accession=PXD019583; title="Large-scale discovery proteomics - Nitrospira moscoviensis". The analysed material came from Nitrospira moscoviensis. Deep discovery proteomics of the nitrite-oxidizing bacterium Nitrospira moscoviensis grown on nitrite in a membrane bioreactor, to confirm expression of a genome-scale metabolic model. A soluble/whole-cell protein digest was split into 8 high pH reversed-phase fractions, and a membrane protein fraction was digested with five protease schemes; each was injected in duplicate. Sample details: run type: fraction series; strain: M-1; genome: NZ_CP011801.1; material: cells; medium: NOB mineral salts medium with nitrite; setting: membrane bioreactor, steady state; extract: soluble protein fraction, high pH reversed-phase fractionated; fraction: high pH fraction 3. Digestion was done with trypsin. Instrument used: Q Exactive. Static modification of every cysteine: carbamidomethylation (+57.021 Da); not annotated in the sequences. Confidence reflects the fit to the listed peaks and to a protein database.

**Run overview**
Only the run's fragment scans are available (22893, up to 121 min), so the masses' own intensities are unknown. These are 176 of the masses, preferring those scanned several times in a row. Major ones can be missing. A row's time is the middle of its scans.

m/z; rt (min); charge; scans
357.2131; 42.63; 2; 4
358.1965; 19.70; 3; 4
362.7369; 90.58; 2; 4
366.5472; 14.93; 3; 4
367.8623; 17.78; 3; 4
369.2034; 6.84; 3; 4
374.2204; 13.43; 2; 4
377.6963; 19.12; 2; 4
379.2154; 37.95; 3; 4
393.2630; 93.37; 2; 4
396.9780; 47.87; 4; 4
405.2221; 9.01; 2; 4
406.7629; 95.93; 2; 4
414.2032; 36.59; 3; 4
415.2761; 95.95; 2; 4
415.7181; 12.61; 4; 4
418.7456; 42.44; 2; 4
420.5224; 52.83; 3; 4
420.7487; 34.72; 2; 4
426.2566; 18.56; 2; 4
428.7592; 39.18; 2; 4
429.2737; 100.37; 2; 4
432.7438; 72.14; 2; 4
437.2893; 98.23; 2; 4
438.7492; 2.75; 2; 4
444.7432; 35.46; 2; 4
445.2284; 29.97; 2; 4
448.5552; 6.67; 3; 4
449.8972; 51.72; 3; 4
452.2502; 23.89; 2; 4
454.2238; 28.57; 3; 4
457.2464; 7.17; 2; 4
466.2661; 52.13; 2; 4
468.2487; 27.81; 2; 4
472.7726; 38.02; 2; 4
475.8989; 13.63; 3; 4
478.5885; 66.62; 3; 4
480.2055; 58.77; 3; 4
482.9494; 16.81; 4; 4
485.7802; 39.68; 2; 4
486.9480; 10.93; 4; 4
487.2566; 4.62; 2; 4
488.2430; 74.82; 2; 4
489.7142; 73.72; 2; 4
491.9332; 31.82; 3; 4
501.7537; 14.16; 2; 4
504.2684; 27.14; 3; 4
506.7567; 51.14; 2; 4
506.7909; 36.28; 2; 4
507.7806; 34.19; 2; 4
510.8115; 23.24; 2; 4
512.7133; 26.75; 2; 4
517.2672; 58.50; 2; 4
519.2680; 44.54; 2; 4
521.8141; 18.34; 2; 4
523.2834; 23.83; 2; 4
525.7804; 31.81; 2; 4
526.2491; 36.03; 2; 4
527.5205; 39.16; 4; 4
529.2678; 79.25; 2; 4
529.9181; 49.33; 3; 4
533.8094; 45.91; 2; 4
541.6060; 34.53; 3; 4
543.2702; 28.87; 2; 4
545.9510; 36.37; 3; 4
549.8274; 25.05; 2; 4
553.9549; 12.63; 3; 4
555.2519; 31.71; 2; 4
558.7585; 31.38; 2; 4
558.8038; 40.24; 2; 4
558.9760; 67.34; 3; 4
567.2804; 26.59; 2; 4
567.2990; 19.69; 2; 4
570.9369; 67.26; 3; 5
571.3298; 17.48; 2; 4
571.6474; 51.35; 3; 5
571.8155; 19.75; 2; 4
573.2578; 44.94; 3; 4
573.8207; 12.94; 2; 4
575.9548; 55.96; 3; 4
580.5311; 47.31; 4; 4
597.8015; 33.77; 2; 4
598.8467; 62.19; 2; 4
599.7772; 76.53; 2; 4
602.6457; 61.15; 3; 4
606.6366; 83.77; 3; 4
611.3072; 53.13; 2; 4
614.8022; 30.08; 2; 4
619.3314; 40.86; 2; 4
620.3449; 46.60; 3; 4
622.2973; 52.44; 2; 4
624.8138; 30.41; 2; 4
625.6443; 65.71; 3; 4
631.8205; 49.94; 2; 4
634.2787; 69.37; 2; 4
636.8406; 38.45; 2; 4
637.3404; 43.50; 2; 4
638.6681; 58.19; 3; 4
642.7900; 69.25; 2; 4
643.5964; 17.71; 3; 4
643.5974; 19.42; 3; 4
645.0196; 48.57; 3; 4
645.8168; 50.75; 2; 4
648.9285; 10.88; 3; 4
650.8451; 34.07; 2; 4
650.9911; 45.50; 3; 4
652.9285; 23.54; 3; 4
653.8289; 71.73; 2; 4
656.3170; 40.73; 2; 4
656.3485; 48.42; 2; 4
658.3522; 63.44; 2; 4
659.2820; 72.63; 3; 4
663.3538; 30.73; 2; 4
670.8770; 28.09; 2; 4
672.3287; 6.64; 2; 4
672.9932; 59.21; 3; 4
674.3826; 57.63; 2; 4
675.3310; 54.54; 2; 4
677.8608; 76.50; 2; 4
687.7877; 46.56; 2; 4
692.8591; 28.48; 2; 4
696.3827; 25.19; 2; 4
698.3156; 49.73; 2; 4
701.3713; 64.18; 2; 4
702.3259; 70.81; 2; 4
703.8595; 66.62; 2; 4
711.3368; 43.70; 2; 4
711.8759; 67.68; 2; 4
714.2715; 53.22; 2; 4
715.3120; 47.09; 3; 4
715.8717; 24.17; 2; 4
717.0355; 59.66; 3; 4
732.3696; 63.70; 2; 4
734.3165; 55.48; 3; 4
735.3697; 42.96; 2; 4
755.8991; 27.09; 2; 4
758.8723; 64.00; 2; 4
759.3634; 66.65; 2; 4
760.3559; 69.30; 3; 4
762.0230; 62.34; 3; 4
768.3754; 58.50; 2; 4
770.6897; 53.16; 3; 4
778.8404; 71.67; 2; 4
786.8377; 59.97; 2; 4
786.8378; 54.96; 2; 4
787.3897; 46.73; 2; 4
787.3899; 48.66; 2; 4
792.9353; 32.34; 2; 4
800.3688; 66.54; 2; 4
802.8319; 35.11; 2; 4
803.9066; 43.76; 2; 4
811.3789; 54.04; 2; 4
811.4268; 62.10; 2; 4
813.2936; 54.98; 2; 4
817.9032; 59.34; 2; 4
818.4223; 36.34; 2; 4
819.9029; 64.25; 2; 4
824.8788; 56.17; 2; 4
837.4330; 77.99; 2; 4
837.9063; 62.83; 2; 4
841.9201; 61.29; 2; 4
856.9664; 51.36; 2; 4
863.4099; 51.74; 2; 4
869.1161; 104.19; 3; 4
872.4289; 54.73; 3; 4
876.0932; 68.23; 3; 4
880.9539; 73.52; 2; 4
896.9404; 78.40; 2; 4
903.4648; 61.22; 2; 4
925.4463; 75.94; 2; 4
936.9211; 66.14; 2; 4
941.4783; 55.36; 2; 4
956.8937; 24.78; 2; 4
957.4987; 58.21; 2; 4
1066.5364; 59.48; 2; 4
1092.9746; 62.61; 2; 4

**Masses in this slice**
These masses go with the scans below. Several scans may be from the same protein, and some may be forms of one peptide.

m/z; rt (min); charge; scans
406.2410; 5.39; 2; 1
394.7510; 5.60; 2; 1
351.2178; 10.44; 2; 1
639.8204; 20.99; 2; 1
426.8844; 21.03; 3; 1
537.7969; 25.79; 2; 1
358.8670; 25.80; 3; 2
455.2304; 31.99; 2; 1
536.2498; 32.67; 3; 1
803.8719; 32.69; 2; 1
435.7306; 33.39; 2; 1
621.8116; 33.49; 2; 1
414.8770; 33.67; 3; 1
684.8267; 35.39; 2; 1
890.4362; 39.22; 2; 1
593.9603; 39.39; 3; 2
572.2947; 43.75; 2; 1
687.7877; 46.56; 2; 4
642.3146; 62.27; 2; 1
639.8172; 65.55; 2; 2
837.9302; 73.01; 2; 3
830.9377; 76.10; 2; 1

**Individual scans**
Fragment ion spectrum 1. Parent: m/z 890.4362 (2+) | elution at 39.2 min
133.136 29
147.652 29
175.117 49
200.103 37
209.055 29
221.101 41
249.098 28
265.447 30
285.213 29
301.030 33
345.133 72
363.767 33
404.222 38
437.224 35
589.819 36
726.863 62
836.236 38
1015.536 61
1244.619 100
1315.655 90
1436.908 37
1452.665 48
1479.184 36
Proposed sequence: AQQHANDLEQQLASAR
Probability: 0.90
Other possibilities: nothing close
Protein: Putative Outer membrane protein, OmpA/MotB family (NITMOv2_0198, A0A0K2G6R5)
Marked peaks: y1 at 175.12; b2 at 200.10; y4 at 404.22; y13(2+) at 726.86; y9 at 1015.54; y11 at 1244.62; y12 at 1315.66

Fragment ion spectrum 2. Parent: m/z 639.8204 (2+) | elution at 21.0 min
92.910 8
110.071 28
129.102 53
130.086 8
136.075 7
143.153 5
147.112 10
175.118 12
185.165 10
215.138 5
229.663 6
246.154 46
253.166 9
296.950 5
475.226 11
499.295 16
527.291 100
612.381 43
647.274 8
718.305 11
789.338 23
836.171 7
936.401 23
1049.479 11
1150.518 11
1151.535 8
Proposed sequence: KTLFAAGDNDAR
Probability: 0.99
Other possibilities: nothing close
Protein: Beta sliding clamp (dnaN, A0A0K2G663)
Marked peaks: y1 at 175.12; y2 at 246.15; y4 at 475.23; y6 at 647.27; y7 at 718.31; y8 at 789.34; y9 at 936.40; y10 at 1049.48

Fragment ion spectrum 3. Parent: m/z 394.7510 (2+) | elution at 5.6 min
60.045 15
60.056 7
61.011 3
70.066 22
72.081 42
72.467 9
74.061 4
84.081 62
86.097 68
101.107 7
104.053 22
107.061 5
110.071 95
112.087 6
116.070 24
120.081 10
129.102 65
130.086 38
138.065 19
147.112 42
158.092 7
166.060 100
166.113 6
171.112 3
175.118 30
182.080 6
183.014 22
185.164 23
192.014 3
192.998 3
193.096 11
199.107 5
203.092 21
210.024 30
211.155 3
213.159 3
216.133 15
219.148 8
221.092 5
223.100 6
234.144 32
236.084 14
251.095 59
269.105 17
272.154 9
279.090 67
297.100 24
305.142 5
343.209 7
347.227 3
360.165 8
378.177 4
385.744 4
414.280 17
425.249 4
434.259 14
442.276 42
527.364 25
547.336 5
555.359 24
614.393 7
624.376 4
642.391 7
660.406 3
Proposed sequence: RVSVLSK
Probability: 0.95
Other possibilities: nothing close
Protein: Beta sliding clamp (dnaN, A0A0K2G663)
Marked peaks: imm(S) at 60.05; imm(V) at 72.08; imm(K-NH3) at 84.08; imm(L/I) at 86.10; imm(K) at 101.11; imm(R-NH3) at 112.09; y1-H2O at 129.10; y1-NH3 at 130.09; y1 at 147.11; y2-H2O at 216.13; y2 at 234.14; b3 at 343.21; y3 at 347.23; precursor-H2O(2+) at 385.74; a4 at 414.28; b4-NH3 at 425.25; b4 at 442.28; a5 at 527.36; b5 at 555.36; a6 at 614.39; b6-H2O at 624.38; b6 at 642.39

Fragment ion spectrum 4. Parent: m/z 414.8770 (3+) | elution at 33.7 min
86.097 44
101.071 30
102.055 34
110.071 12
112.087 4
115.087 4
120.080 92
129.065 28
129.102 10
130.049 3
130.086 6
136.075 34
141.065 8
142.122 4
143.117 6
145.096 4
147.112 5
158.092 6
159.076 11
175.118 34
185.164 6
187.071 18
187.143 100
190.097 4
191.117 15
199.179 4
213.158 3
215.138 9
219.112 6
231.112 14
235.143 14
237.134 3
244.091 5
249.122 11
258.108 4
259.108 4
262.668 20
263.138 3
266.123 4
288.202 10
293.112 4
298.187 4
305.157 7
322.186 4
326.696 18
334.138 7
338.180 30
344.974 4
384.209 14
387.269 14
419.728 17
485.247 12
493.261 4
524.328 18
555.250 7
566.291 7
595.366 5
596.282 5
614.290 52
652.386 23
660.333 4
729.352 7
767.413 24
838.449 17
Proposed sequence: AGEFADGAHVLR
Probability: 0.99
Other possibilities: nothing close
Protein: Glutamine--tRNA ligase (glnS, A0A0K2GIC4)
Marked peaks: imm(L/I) at 86.10; a2 at 101.07; imm(E) at 102.06; imm(H) at 110.07; imm(R-NH3) at 112.09; imm(F) at 120.08; b2 at 129.07; y1-NH3 at 158.09; internal GE-CO at 159.08; y1 at 175.12; internal VL-CO at 185.16; internal GE at 187.07; internal FA-CO at 191.12; internal VL at 213.16; internal FA at 219.11; internal HV at 237.13; internal ADG at 244.09; b3 at 258.11; y4(2+) at 262.67; internal GAH at 266.12; y2 at 288.20; y5(2+) at 298.19; y6(2+) at 326.70; internal GEF at 334.14; y7(2+) at 384.21; y3 at 387.27; y8(2+) at 419.73; y9(2+) at 493.26; y4 at 524.33; y5 at 595.37; y6 at 652.39; y7 at 767.41; y8 at 838.45

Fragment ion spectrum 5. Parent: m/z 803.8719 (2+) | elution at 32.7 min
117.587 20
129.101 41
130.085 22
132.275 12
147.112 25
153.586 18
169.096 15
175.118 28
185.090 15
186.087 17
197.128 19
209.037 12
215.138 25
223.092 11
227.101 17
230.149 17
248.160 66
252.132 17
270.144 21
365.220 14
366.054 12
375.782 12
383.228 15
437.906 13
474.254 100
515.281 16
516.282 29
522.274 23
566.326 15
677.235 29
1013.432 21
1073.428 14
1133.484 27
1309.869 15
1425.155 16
Proposed sequence: ITELHCTYDPETK
Probability: 0.90
Other possibilities: nothing close
Protein: Glutamine--tRNA ligase (glnS, A0A0K2GIC4)
Marked peaks: y1-H2O at 129.10; y1-NH3 at 130.09; y1 at 147.11; b2-H2O at 197.13; b2 at 215.14; internal PE at 227.10; y2-H2O at 230.15; y2 at 248.16; y4 at 474.25; y8 at 1013.43; b9 at 1133.48

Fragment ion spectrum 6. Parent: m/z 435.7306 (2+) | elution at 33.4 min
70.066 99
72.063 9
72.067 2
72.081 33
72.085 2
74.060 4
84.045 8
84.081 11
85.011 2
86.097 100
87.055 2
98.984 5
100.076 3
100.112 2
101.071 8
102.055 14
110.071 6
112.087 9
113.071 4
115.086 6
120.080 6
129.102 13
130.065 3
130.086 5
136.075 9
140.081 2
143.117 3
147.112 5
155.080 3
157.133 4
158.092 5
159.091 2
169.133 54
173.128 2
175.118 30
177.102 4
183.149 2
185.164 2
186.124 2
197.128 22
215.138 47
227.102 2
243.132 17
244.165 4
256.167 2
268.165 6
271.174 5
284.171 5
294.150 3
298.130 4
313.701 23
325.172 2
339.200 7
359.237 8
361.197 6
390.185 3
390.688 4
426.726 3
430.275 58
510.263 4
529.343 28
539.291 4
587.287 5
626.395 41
Proposed sequence: no peptide assigned

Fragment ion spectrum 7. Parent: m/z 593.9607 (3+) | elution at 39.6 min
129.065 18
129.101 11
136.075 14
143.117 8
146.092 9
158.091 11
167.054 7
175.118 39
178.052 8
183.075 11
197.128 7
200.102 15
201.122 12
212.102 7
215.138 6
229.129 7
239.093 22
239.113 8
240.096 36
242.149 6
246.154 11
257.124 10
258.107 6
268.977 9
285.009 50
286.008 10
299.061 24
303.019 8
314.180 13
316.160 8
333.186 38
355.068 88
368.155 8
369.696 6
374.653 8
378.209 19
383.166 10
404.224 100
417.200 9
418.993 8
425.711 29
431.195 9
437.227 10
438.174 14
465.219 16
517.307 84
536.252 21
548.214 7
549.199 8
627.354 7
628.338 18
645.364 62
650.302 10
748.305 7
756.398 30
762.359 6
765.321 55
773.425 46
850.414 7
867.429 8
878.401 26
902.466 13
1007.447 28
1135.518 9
The same neutral mass as scan 1, at another charge and at about the same time. Shared peaks include scan 1's b2, y1 and y4.
Proposed sequence: AQQHANDLEQQLASAR
Probability: 0.99
Other possibilities: nothing close
Protein: Putative Outer membrane protein, OmpA/MotB family (NITMOv2_0198, A0A0K2G6R5)
Marked peaks: y1-NH3 at 158.09; y1 at 175.12; b2-NH3 at 183.08; b2 at 200.10; y2-NH3 at 229.13; internal EQ-H2O at 240.10; internal QL at 242.15; y2 at 246.15; internal QQ at 257.12; internal EQ at 258.11; y6-H2O(2+) at 314.18; y3-NH3 at 316.16; y3 at 333.19; b7-NH3(2+) at 374.65; y7-H2O(2+) at 378.21; b7(2+) at 383.17; y4 at 404.22; b8-NH3(2+) at 431.20; a4 at 437.23; internal HAND at 438.17; b4 at 465.22; y5 at 517.31; b5 at 536.25; y6-H2O at 627.35; y6-NH3 at 628.34; y6 at 645.36; b6 at 650.30; b7-NH3 at 748.31; y7-NH3 at 756.40; b7 at 765.32; y7 at 773.43; a8 at 850.41; b8 at 878.40; y8 at 902.47; b9 at 1007.45; b10 at 1135.52

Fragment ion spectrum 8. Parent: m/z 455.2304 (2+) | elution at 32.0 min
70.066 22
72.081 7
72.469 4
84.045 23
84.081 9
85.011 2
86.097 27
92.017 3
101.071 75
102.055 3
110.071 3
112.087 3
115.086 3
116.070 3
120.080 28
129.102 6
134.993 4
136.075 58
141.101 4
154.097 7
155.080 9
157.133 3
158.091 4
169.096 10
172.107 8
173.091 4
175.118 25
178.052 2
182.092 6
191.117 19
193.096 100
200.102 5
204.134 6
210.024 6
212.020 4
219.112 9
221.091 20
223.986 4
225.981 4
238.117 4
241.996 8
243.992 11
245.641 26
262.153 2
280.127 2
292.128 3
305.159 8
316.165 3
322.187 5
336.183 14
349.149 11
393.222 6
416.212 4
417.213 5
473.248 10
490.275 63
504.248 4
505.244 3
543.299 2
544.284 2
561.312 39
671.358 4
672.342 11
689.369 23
Proposed sequence: GYQAPAFR
Probability: 0.99
Other possibilities: nothing close
Protein: Putative Small-conductance mechanosensitive channel MscS (NITMOv2_2519, A0A0K2GEC1)
Marked peaks: imm(P) at 70.07; imm(Q-NH3) at 84.05; imm(Q) at 101.07; imm(R-NH3) at 112.09; imm(F) at 120.08; imm(Y) at 136.08; internal AP-CO at 141.10; y1-NH3 at 158.09; internal AP at 169.10; internal QA-CO at 172.11; y1 at 175.12; internal AF-CO at 191.12; a2 at 193.10; internal QA at 200.10; internal AF at 219.11; b2 at 221.09; y4(2+) at 245.64; internal YQ at 292.13; y2-NH3 at 305.16; internal PAF at 316.17; y2 at 322.19; b3 at 349.15; y3 at 393.22; y4-NH3 at 473.25; y4 at 490.28; y5-NH3 at 544.28; y5 at 561.31; y6-NH3 at 672.34; y6 at 689.37

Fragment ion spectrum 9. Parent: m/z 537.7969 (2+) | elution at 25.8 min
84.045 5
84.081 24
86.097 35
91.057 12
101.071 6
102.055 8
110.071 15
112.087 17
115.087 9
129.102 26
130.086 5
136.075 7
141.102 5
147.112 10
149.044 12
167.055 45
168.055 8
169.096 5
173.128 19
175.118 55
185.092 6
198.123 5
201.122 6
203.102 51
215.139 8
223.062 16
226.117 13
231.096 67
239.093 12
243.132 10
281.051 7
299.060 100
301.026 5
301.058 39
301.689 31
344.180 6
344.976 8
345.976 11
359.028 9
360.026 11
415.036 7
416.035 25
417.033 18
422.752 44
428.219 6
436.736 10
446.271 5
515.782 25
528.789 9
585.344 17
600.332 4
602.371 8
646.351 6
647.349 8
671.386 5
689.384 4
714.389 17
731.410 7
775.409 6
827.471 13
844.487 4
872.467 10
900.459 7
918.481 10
Proposed sequence: TELESALRR
Probability: 0.98
Other possibilities: nothing close
Protein: Beta sliding clamp (dnaN, A0A0K2G663)
Marked peaks: imm(E-H2O) at 84.05; imm(L/I) at 86.10; imm(E) at 102.06; imm(R-NH3) at 112.09; y1 at 175.12; a2 at 203.10; b2 at 231.10; y5(2+) at 301.69; b3 at 344.18; y7(2+) at 422.75; precursor-H2O(2+) at 528.79; y5-NH3 at 585.34; y5 at 602.37; y6-NH3 at 714.39; y6 at 731.41; y7-NH3 at 827.47

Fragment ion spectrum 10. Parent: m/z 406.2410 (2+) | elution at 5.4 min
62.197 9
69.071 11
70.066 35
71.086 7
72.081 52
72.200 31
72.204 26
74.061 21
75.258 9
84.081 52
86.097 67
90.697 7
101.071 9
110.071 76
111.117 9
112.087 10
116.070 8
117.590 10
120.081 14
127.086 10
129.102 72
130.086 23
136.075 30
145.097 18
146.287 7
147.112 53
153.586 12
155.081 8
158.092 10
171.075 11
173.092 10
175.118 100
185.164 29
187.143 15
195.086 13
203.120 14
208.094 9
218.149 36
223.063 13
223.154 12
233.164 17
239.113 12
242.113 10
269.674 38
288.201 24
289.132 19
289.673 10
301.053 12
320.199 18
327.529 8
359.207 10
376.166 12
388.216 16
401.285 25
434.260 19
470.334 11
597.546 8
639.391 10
Proposed sequence: ATTHILR
Probability: 0.98
Other possibilities: nothing close
Protein: Putative Small-conductance mechanosensitive channel MscS (NITMOv2_2519, A0A0K2GEC1)
Marked peaks: imm(T) at 74.06; imm(L/I) at 86.10; imm(H) at 110.07; imm(R-NH3) at 112.09; a2 at 145.10; b2-H2O at 155.08; y1-NH3 at 158.09; b2 at 173.09; y1 at 175.12; y4(2+) at 269.67; y2 at 288.20; y5(2+) at 320.20; y3 at 401.29; y5 at 639.39

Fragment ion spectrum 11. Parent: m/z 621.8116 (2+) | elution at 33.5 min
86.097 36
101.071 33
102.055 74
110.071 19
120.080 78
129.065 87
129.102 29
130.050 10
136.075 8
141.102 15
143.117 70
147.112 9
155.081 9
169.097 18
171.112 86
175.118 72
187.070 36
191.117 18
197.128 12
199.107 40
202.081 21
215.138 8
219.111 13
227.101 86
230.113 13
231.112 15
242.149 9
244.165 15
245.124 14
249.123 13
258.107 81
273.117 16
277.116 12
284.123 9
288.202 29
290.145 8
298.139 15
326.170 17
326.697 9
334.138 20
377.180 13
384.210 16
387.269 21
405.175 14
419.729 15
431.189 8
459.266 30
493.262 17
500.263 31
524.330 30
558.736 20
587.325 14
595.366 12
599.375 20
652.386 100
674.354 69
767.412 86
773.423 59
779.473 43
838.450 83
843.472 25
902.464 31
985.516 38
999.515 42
Same neutral mass as scan 4, in a different charge state and at about the same time. Shared peaks include that scan's y5, y6, y6(2+), y7, y7(2+), y8, y8(2+) and y9(2+).
Proposed sequence: AGEFADGAHVLR
Probability: 0.99
Other possibilities: nothing close
Protein: Glutamine--tRNA ligase (glnS, A0A0K2GIC4)
Marked peaks: imm(L/I) at 86.10; a2 at 101.07; imm(E) at 102.06; imm(H) at 110.07; imm(F) at 120.08; b2 at 129.07; y1 at 175.12; internal GE at 187.07; internal FA-CO at 191.12; internal FA at 219.11; a3 at 230.11; internal EF-CO at 249.12; b3 at 258.11; internal EF at 277.12; y2 at 288.20; y6(2+) at 326.70; internal GEF at 334.14; a4 at 377.18; y7(2+) at 384.21; y3 at 387.27; b4 at 405.18; y8(2+) at 419.73; y9(2+) at 493.26; y4 at 524.33; y5 at 595.37; y6 at 652.39; y7 at 767.41; y8 at 838.45; y9 at 985.52
Apparently also in the isolation window: GIAPEVSQGAGVR, charge 2, m/z 620.83; its peaks: b2 at 171.11; b3 at 242.15; y5 at 459.27; y6 at 587.33; y7 at 674.35; y8 at 773.42; y9 at 902.46; y10 at 999.52

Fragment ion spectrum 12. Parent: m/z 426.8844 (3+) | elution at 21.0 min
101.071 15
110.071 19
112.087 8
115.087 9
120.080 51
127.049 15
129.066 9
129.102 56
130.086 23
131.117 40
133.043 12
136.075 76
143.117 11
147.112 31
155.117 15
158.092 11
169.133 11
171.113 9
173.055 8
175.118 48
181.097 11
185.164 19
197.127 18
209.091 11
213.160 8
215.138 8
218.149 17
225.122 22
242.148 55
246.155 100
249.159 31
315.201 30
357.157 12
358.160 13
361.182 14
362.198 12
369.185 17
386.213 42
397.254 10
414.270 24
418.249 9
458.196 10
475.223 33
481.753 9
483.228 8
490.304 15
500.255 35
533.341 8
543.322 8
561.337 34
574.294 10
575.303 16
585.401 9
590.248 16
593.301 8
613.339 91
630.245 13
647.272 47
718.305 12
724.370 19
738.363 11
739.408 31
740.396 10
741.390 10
Same neutral mass as scan 2, at another charge and at about the same time. The peaks in common include that scan's y1, y2, y4, y6 and y7.
Proposed sequence: KTLFAAGDNDAR
Probability: 0.99
Other possibilities: nothing close
Protein: Beta sliding clamp (dnaN, A0A0K2G663)
Marked peaks: imm(R-NH3) at 112.09; imm(F) at 120.08; y1-NH3 at 158.09; y1 at 175.12; y3(2+) at 181.10; y2 at 246.16; y3 at 361.18; y4-NH3 at 458.20; y4 at 475.22; b4 at 490.30; a5 at 533.34; b5-H2O at 543.32; b5 at 561.34; y5 at 590.25; y6-NH3 at 630.25; y6 at 647.27; y7 at 718.31

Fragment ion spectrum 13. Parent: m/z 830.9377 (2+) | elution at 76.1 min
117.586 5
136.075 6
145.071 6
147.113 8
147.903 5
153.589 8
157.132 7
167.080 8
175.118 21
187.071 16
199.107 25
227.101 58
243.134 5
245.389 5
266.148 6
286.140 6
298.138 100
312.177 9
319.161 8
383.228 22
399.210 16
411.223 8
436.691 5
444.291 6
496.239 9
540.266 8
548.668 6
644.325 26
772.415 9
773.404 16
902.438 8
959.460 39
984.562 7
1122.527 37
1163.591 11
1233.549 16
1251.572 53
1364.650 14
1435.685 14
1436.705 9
Proposed sequence: EGVLDYLVKPVEGDK
Probability: 0.90
Other possibilities: nothing close
Protein: Putative Response regulator, CheY-like (NITMOv2_4091, A0A0K2GHP0)
Marked peaks: imm(Y) at 136.08; y1 at 147.11; b2 at 187.07; b3 at 286.14; y3 at 319.16; b5-H2O at 496.24; y6 at 644.33; y7 at 772.42; y9 at 984.56

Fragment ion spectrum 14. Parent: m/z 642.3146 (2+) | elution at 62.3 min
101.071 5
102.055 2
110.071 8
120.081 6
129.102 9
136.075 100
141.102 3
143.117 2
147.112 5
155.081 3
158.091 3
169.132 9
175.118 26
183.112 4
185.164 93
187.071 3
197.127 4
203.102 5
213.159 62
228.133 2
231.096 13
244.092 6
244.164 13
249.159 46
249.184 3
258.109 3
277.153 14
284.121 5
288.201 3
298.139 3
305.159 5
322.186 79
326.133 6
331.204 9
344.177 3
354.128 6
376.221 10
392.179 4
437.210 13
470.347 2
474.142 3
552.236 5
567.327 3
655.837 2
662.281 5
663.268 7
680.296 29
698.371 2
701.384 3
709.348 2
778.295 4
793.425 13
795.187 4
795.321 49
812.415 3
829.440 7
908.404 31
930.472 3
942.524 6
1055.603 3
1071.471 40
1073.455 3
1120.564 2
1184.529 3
Proposed sequence: VLYIDQDDFR
Probability: 0.99
Other possibilities: nothing close
Protein: Glutamine--tRNA ligase (glnS, A0A0K2GIC4)
Marked peaks: imm(Q) at 101.07; imm(F) at 120.08; imm(Y) at 136.08; y1-NH3 at 158.09; y1 at 175.12; a2 at 185.16; b2 at 213.16; internal DQ at 244.09; internal LY-CO at 249.16; internal LY at 277.15; y2-NH3 at 305.16; y2 at 322.19; b3 at 376.22; internal YID at 392.18; y3 at 437.21; internal DQDD at 474.14; y4 at 552.24; y5-H2O at 662.28; y5-NH3 at 663.27; y5 at 680.30; y6-NH3 at 778.30; y6 at 795.32; y7 at 908.40; y8 at 1071.47

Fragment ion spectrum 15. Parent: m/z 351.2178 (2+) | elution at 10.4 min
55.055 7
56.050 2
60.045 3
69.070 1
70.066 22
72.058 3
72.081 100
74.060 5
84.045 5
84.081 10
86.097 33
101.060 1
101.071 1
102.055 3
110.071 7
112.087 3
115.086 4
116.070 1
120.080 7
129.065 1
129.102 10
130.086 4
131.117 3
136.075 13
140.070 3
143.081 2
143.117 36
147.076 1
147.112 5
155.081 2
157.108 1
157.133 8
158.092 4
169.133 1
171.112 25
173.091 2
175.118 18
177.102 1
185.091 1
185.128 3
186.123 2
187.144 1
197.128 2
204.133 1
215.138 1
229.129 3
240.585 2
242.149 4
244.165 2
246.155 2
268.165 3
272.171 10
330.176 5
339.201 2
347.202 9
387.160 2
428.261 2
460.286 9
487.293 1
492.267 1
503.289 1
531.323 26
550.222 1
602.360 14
Proposed sequence: VAALTAR
Probability: 0.99
Other possibilities: nothing close
Protein: Dihydrofolate synthase/folylpolyglutamate synthase (folC, A0A0K2GAG2)
Marked peaks: imm(V) at 72.08; imm(T) at 74.06; imm(L/I) at 86.10; imm(R-NH3) at 112.09; internal AA-CO at 115.09; internal AA at 143.08; a2 at 143.12; internal TA-H2O at 155.08; y1-H2O at 157.11; internal AL-CO at 157.13; y1-NH3 at 158.09; b2 at 171.11; internal TA at 173.09; y1 at 175.12; internal AL at 185.13; internal LT-CO at 187.14; internal LT-H2O at 197.13; internal LT at 215.14; y2-NH3 at 229.13; b3 at 242.15; y2 at 246.16; y3-NH3 at 330.18; y3 at 347.20; y4 at 460.29; y5 at 531.32; y6 at 602.36

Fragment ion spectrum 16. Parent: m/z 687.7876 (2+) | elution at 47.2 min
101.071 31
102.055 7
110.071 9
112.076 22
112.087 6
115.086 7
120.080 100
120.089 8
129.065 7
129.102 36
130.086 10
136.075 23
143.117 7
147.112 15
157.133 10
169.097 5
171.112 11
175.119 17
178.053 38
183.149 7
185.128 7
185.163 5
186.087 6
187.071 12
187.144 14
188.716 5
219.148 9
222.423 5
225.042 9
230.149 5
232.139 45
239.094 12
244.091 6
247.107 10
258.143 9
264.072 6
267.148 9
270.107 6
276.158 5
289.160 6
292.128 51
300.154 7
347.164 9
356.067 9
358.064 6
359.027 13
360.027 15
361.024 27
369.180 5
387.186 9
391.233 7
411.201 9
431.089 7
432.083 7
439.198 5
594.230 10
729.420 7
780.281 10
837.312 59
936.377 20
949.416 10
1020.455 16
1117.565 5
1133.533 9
Proposed sequence: SGFFVGGESCN[+0.9840]GR
Probability: 0.99
Other possibilities: nothing close
Protein: Putative Response regulator, CheY-like (NITMOv2_4091, A0A0K2GHP0)
Marked peaks: imm(E) at 102.06; imm(R-NH3) at 112.09; imm(F) at 120.08; y1 at 175.12; y2 at 232.14; internal GGE at 244.09; b3 at 292.13; y3 at 347.16; a4 at 411.20; b4 at 439.20; y5 at 594.23; y7 at 780.28; y8 at 837.31; y9 at 936.38

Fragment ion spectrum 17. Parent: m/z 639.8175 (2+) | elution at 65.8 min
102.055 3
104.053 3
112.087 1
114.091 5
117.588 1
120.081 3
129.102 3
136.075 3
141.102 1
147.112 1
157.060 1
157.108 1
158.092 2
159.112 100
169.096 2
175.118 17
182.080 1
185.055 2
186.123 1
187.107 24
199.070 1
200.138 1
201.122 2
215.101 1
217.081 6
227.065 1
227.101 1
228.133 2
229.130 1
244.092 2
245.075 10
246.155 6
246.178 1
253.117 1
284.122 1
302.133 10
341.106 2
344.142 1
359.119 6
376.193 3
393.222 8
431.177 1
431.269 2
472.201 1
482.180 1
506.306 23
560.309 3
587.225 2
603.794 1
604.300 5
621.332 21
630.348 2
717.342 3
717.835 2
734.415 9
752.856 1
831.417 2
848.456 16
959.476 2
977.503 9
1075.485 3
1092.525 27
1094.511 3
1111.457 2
Proposed sequence: SVDENLDLFAR
Probability: 0.99
Other possibilities: nothing close
Protein: Glutamine--tRNA ligase (glnS, A0A0K2GIC4)
Marked peaks: imm(E) at 102.06; imm(R-NH3) at 112.09; imm(F) at 120.08; y1-H2O at 157.11; y1-NH3 at 158.09; a2 at 159.11; b2-H2O at 169.10; y1 at 175.12; b2 at 187.11; internal NL-CO at 200.14; internal VD at 215.10; internal DE-CO at 217.08; internal DE-H2O at 227.07; internal NL at 228.13; y2-NH3 at 229.13; internal EN at 244.09; internal DE at 245.08; y2 at 246.16; b3-H2O at 284.12; b3 at 302.13; internal DEN-H2O at 341.11; internal VDE at 344.14; internal DEN at 359.12; y3-NH3 at 376.19; y3 at 393.22; b4 at 431.18; internal DENL at 472.20; y4 at 506.31; y5 at 621.33; y6 at 734.42; y7 at 848.46; y8 at 977.50; y9 at 1092.53

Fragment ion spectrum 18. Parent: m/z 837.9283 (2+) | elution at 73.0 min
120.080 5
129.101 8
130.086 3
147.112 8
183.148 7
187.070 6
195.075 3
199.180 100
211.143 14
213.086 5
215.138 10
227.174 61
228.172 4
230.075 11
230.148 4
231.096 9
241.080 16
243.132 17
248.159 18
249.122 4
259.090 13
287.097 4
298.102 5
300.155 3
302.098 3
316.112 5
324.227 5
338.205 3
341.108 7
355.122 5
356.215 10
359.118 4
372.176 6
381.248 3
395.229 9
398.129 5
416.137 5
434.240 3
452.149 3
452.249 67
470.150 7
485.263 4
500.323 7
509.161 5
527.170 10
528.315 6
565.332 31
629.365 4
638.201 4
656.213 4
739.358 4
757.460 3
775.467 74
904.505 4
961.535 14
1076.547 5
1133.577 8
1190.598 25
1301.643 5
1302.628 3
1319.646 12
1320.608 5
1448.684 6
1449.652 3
Proposed sequence: LLEEGGDGEPLIGFTK
Probability: 0.99
Other possibilities: nothing close
Protein: Beta sliding clamp (dnaN, A0A0K2G663)
Marked peaks: imm(F) at 120.08; y1-H2O at 129.10; y1-NH3 at 130.09; y1 at 147.11; internal PL-CO at 183.15; internal EG at 187.07; a2 at 199.18; internal PL at 211.14; internal LE-CO at 215.14; b2 at 227.17; internal GGD at 230.08; y2-H2O at 230.15; internal EE-CO at 231.10; internal EE-H2O at 241.08; internal LE at 243.13; y2 at 248.16; internal FT at 249.12; internal EE at 259.09; internal GGDG at 287.10; internal EEG-H2O at 298.10; internal DGE at 302.10; internal EEG at 316.11; internal PLI at 324.23; b3-H2O at 338.21; b3 at 356.22; internal EGGD at 359.12; internal LEE at 372.18; internal PLIG at 381.25; y3 at 395.23; y4-H2O at 434.24; y4 at 452.25; b4 at 485.26; internal PLIGF at 528.32; y5 at 565.33; internal PLIGFT at 629.37; y7-H2O at 757.46; y7 at 775.47; y8 at 904.51; y9 at 961.54; y10 at 1076.55; y11 at 1133.58; y12 at 1190.60; y13-H2O at 1301.64; y13-NH3 at 1302.63; y13 at 1319.65; y14 at 1448.68

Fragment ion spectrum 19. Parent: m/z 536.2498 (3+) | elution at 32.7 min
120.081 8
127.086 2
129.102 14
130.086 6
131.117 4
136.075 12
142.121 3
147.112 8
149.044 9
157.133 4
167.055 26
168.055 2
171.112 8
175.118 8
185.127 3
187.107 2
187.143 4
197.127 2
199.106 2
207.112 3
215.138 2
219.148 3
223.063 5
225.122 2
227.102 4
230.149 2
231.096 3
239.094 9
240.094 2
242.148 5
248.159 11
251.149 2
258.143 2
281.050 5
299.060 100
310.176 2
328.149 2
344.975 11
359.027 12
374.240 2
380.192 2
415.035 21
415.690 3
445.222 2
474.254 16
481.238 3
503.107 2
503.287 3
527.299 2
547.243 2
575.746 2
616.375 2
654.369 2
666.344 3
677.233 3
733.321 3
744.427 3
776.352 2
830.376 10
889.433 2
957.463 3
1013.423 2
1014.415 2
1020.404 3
Same neutral mass as scan 5, in a different charge state and at about the same time. Recurring here: scan 5's b2, y1, y2, y4 and y8.
Proposed sequence: ITELHCTYDPETK
Probability: 0.99
Other possibilities: nothing close
Protein: Glutamine--tRNA ligase (glnS, A0A0K2GIC4)
Marked peaks: y1-H2O at 129.10; y1-NH3 at 130.09; imm(Y) at 136.08; y1 at 147.11; a2 at 187.14; b2-H2O at 197.13; b2 at 215.14; y2-H2O at 230.15; y2 at 248.16; y4 at 474.25; y9(2+) at 575.75; y8 at 1013.42

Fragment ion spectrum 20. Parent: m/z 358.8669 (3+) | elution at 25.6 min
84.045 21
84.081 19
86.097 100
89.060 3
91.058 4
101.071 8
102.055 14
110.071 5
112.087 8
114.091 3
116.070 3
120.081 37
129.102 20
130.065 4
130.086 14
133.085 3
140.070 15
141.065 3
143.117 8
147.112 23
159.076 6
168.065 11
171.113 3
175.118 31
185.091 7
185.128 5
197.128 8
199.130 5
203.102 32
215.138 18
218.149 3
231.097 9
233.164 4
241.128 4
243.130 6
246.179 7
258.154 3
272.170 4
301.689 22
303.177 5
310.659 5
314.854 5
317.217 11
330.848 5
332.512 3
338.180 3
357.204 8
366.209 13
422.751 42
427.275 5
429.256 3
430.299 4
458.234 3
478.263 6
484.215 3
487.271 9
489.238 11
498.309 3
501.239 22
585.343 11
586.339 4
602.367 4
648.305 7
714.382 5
The same neutral mass as scan 9, in a different charge state and at about the same time. Shared peaks include scan 9's b2, y1, y5, y5(2+) and y7(2+).
Proposed sequence: TELESALRR
Probability: 0.99
Other possibilities: nothing close
Protein: Beta sliding clamp (dnaN, A0A0K2G663)
Marked peaks: imm(E-H2O) at 84.05; imm(L/I) at 86.10; imm(E) at 102.06; imm(R-NH3) at 112.09; internal SA-H2O at 141.07; internal SA at 159.08; y1 at 175.12; internal AL at 185.13; a2 at 203.10; internal EL-CO at 215.14; b2 at 231.10; internal EL at 243.13; y5(2+) at 301.69; y6-H2O(2+) at 357.20; y6(2+) at 366.21; y7(2+) at 422.75; y3-NH3 at 427.28; y8-H2O(2+) at 478.26; y8(2+) at 487.27; y4-NH3 at 498.31; y5-NH3 at 585.34; y5 at 602.37; y6-NH3 at 714.38

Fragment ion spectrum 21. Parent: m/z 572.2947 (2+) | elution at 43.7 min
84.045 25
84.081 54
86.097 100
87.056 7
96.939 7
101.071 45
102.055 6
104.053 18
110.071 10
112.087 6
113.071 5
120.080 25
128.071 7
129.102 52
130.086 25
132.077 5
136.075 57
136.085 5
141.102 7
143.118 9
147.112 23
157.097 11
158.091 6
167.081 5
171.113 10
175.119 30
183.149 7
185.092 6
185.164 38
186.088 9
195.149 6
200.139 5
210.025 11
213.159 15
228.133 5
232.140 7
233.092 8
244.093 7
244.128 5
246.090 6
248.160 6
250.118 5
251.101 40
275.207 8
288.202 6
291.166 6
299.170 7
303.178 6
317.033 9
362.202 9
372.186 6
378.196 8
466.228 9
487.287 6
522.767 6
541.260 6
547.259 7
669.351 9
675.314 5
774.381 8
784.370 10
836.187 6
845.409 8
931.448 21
Proposed sequence: GLQAVQWEGR
Probability: 0.99
Other possibilities: nothing close
Protein: Dihydrofolate synthase/folylpolyglutamate synthase (folC, A0A0K2GAG2)
Marked peaks: imm(E-H2O) at 84.05; imm(L/I) at 86.10; imm(Q) at 101.07; imm(E) at 102.06; imm(R-NH3) at 112.09; a2 at 143.12; y1-NH3 at 158.09; b2 at 171.11; y1 at 175.12; y2 at 232.14; b3 at 299.17; y4 at 547.26; y5 at 675.31; y6 at 774.38

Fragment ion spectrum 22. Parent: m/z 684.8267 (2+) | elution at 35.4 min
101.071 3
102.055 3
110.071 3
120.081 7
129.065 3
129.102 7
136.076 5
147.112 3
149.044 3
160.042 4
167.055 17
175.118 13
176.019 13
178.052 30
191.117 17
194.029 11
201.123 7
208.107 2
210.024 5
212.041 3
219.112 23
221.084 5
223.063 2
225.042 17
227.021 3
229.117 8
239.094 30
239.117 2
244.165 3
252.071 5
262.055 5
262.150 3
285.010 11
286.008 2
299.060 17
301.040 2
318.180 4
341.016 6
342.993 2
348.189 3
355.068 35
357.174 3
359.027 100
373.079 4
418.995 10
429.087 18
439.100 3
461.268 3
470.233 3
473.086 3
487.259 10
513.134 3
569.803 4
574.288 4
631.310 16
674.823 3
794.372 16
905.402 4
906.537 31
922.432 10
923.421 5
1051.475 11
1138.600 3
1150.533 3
Proposed sequence: AFVEQYGSPQSR
Probability: 0.99
Other possibilities: nothing close
Protein: Methyltransferase type 11 domain-containing protein (NITMOv2_2450, A0A0K2GD39)
Marked peaks: imm(Q) at 101.07; imm(E) at 102.06; imm(F) at 120.08; imm(Y) at 136.08; y1 at 175.12; a2 at 191.12; b2 at 219.11; y2 at 262.15; b3 at 318.18; internal VEQ at 357.17; y4-NH3 at 470.23; y4 at 487.26; y5 at 574.29; y6 at 631.31; y7 at 794.37; y8-NH3 at 905.40; y8 at 922.43; y9 at 1051.48; y10 at 1150.53

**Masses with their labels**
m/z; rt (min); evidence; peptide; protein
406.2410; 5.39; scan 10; ATTHILR; Putative Small-conductance mechanosensitive channel MscS (A0A0K2GEC1)
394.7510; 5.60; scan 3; RVSVLSK; dnaN
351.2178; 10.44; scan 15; VAALTAR; folC
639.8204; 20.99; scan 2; KTLFAAGDNDAR; dnaN
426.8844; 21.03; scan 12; KTLFAAGDNDAR; dnaN
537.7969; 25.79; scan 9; TELESALRR; dnaN
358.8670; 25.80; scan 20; TELESALRR; dnaN
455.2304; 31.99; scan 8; GYQAPAFR; Putative Small-conductance mechanosensitive channel MscS (A0A0K2GEC1)
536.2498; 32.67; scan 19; ITELHCTYDPETK; glnS
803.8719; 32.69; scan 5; ITELHCTYDPETK; glnS
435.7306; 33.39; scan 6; unknown; -
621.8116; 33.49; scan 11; AGEFADGAHVLR; glnS
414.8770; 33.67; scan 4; AGEFADGAHVLR; glnS
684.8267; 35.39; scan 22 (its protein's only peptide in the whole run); AFVEQYGSPQSR; Methyltransferase type 11 domain-containing protein (A0A0K2GD39) (rests on one peptide)
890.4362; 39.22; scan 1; AQQHANDLEQQLASAR; Putative Outer membrane protein, OmpA/MotB family (A0A0K2G6R5)
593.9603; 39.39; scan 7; AQQHANDLEQQLASAR; Putative Outer membrane protein, OmpA/MotB family (A0A0K2G6R5)
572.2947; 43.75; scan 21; GLQAVQWEGR; folC
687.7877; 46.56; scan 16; SGFFVGGESCN[+0.9840]GR; Putative Response regulator, CheY-like (A0A0K2GHP0)
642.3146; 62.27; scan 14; VLYIDQDDFR; glnS
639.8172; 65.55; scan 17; SVDENLDLFAR; glnS
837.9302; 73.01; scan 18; LLEEGGDGEPLIGFTK; dnaN
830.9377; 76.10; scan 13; EGVLDYLVKPVEGDK; Putative Response regulator, CheY-like (A0A0K2GHP0)

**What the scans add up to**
- Scans 2, 3, 9, 12, 18 and 20: 4 peptides of Beta sliding clamp (dnaN, A0A0K2G663). These scans cover residues 140-151, 214-229 and 270-284 of its 375 residues.
- Scans 4, 5, 11, 14, 17 and 19: 4 peptides of Glutamine--tRNA ligase (glnS, A0A0K2GIC4). These scans cover residues 153-163, 166-177, 389-398 and 436-448 of its 566 residues.
- Scans 8 and 10: 2 peptides of Putative Small-conductance mechanosensitive channel MscS (NITMOv2_2519, A0A0K2GEC1). These scans cover residues 449-455 and 531-538 of its 554 residues.
- Scans 13 and 16: 2 peptides of Putative Response regulator, CheY-like (NITMOv2_4091, A0A0K2GHP0). These scans cover residues 6-18 and 113-127 of its 144 residues.
- Scans 15 and 21: 2 peptides of Dihydrofolate synthase/folylpolyglutamate synthase (folC, A0A0K2GAG2). These scans cover residues 97-103 and 282-291 of its 433 residues.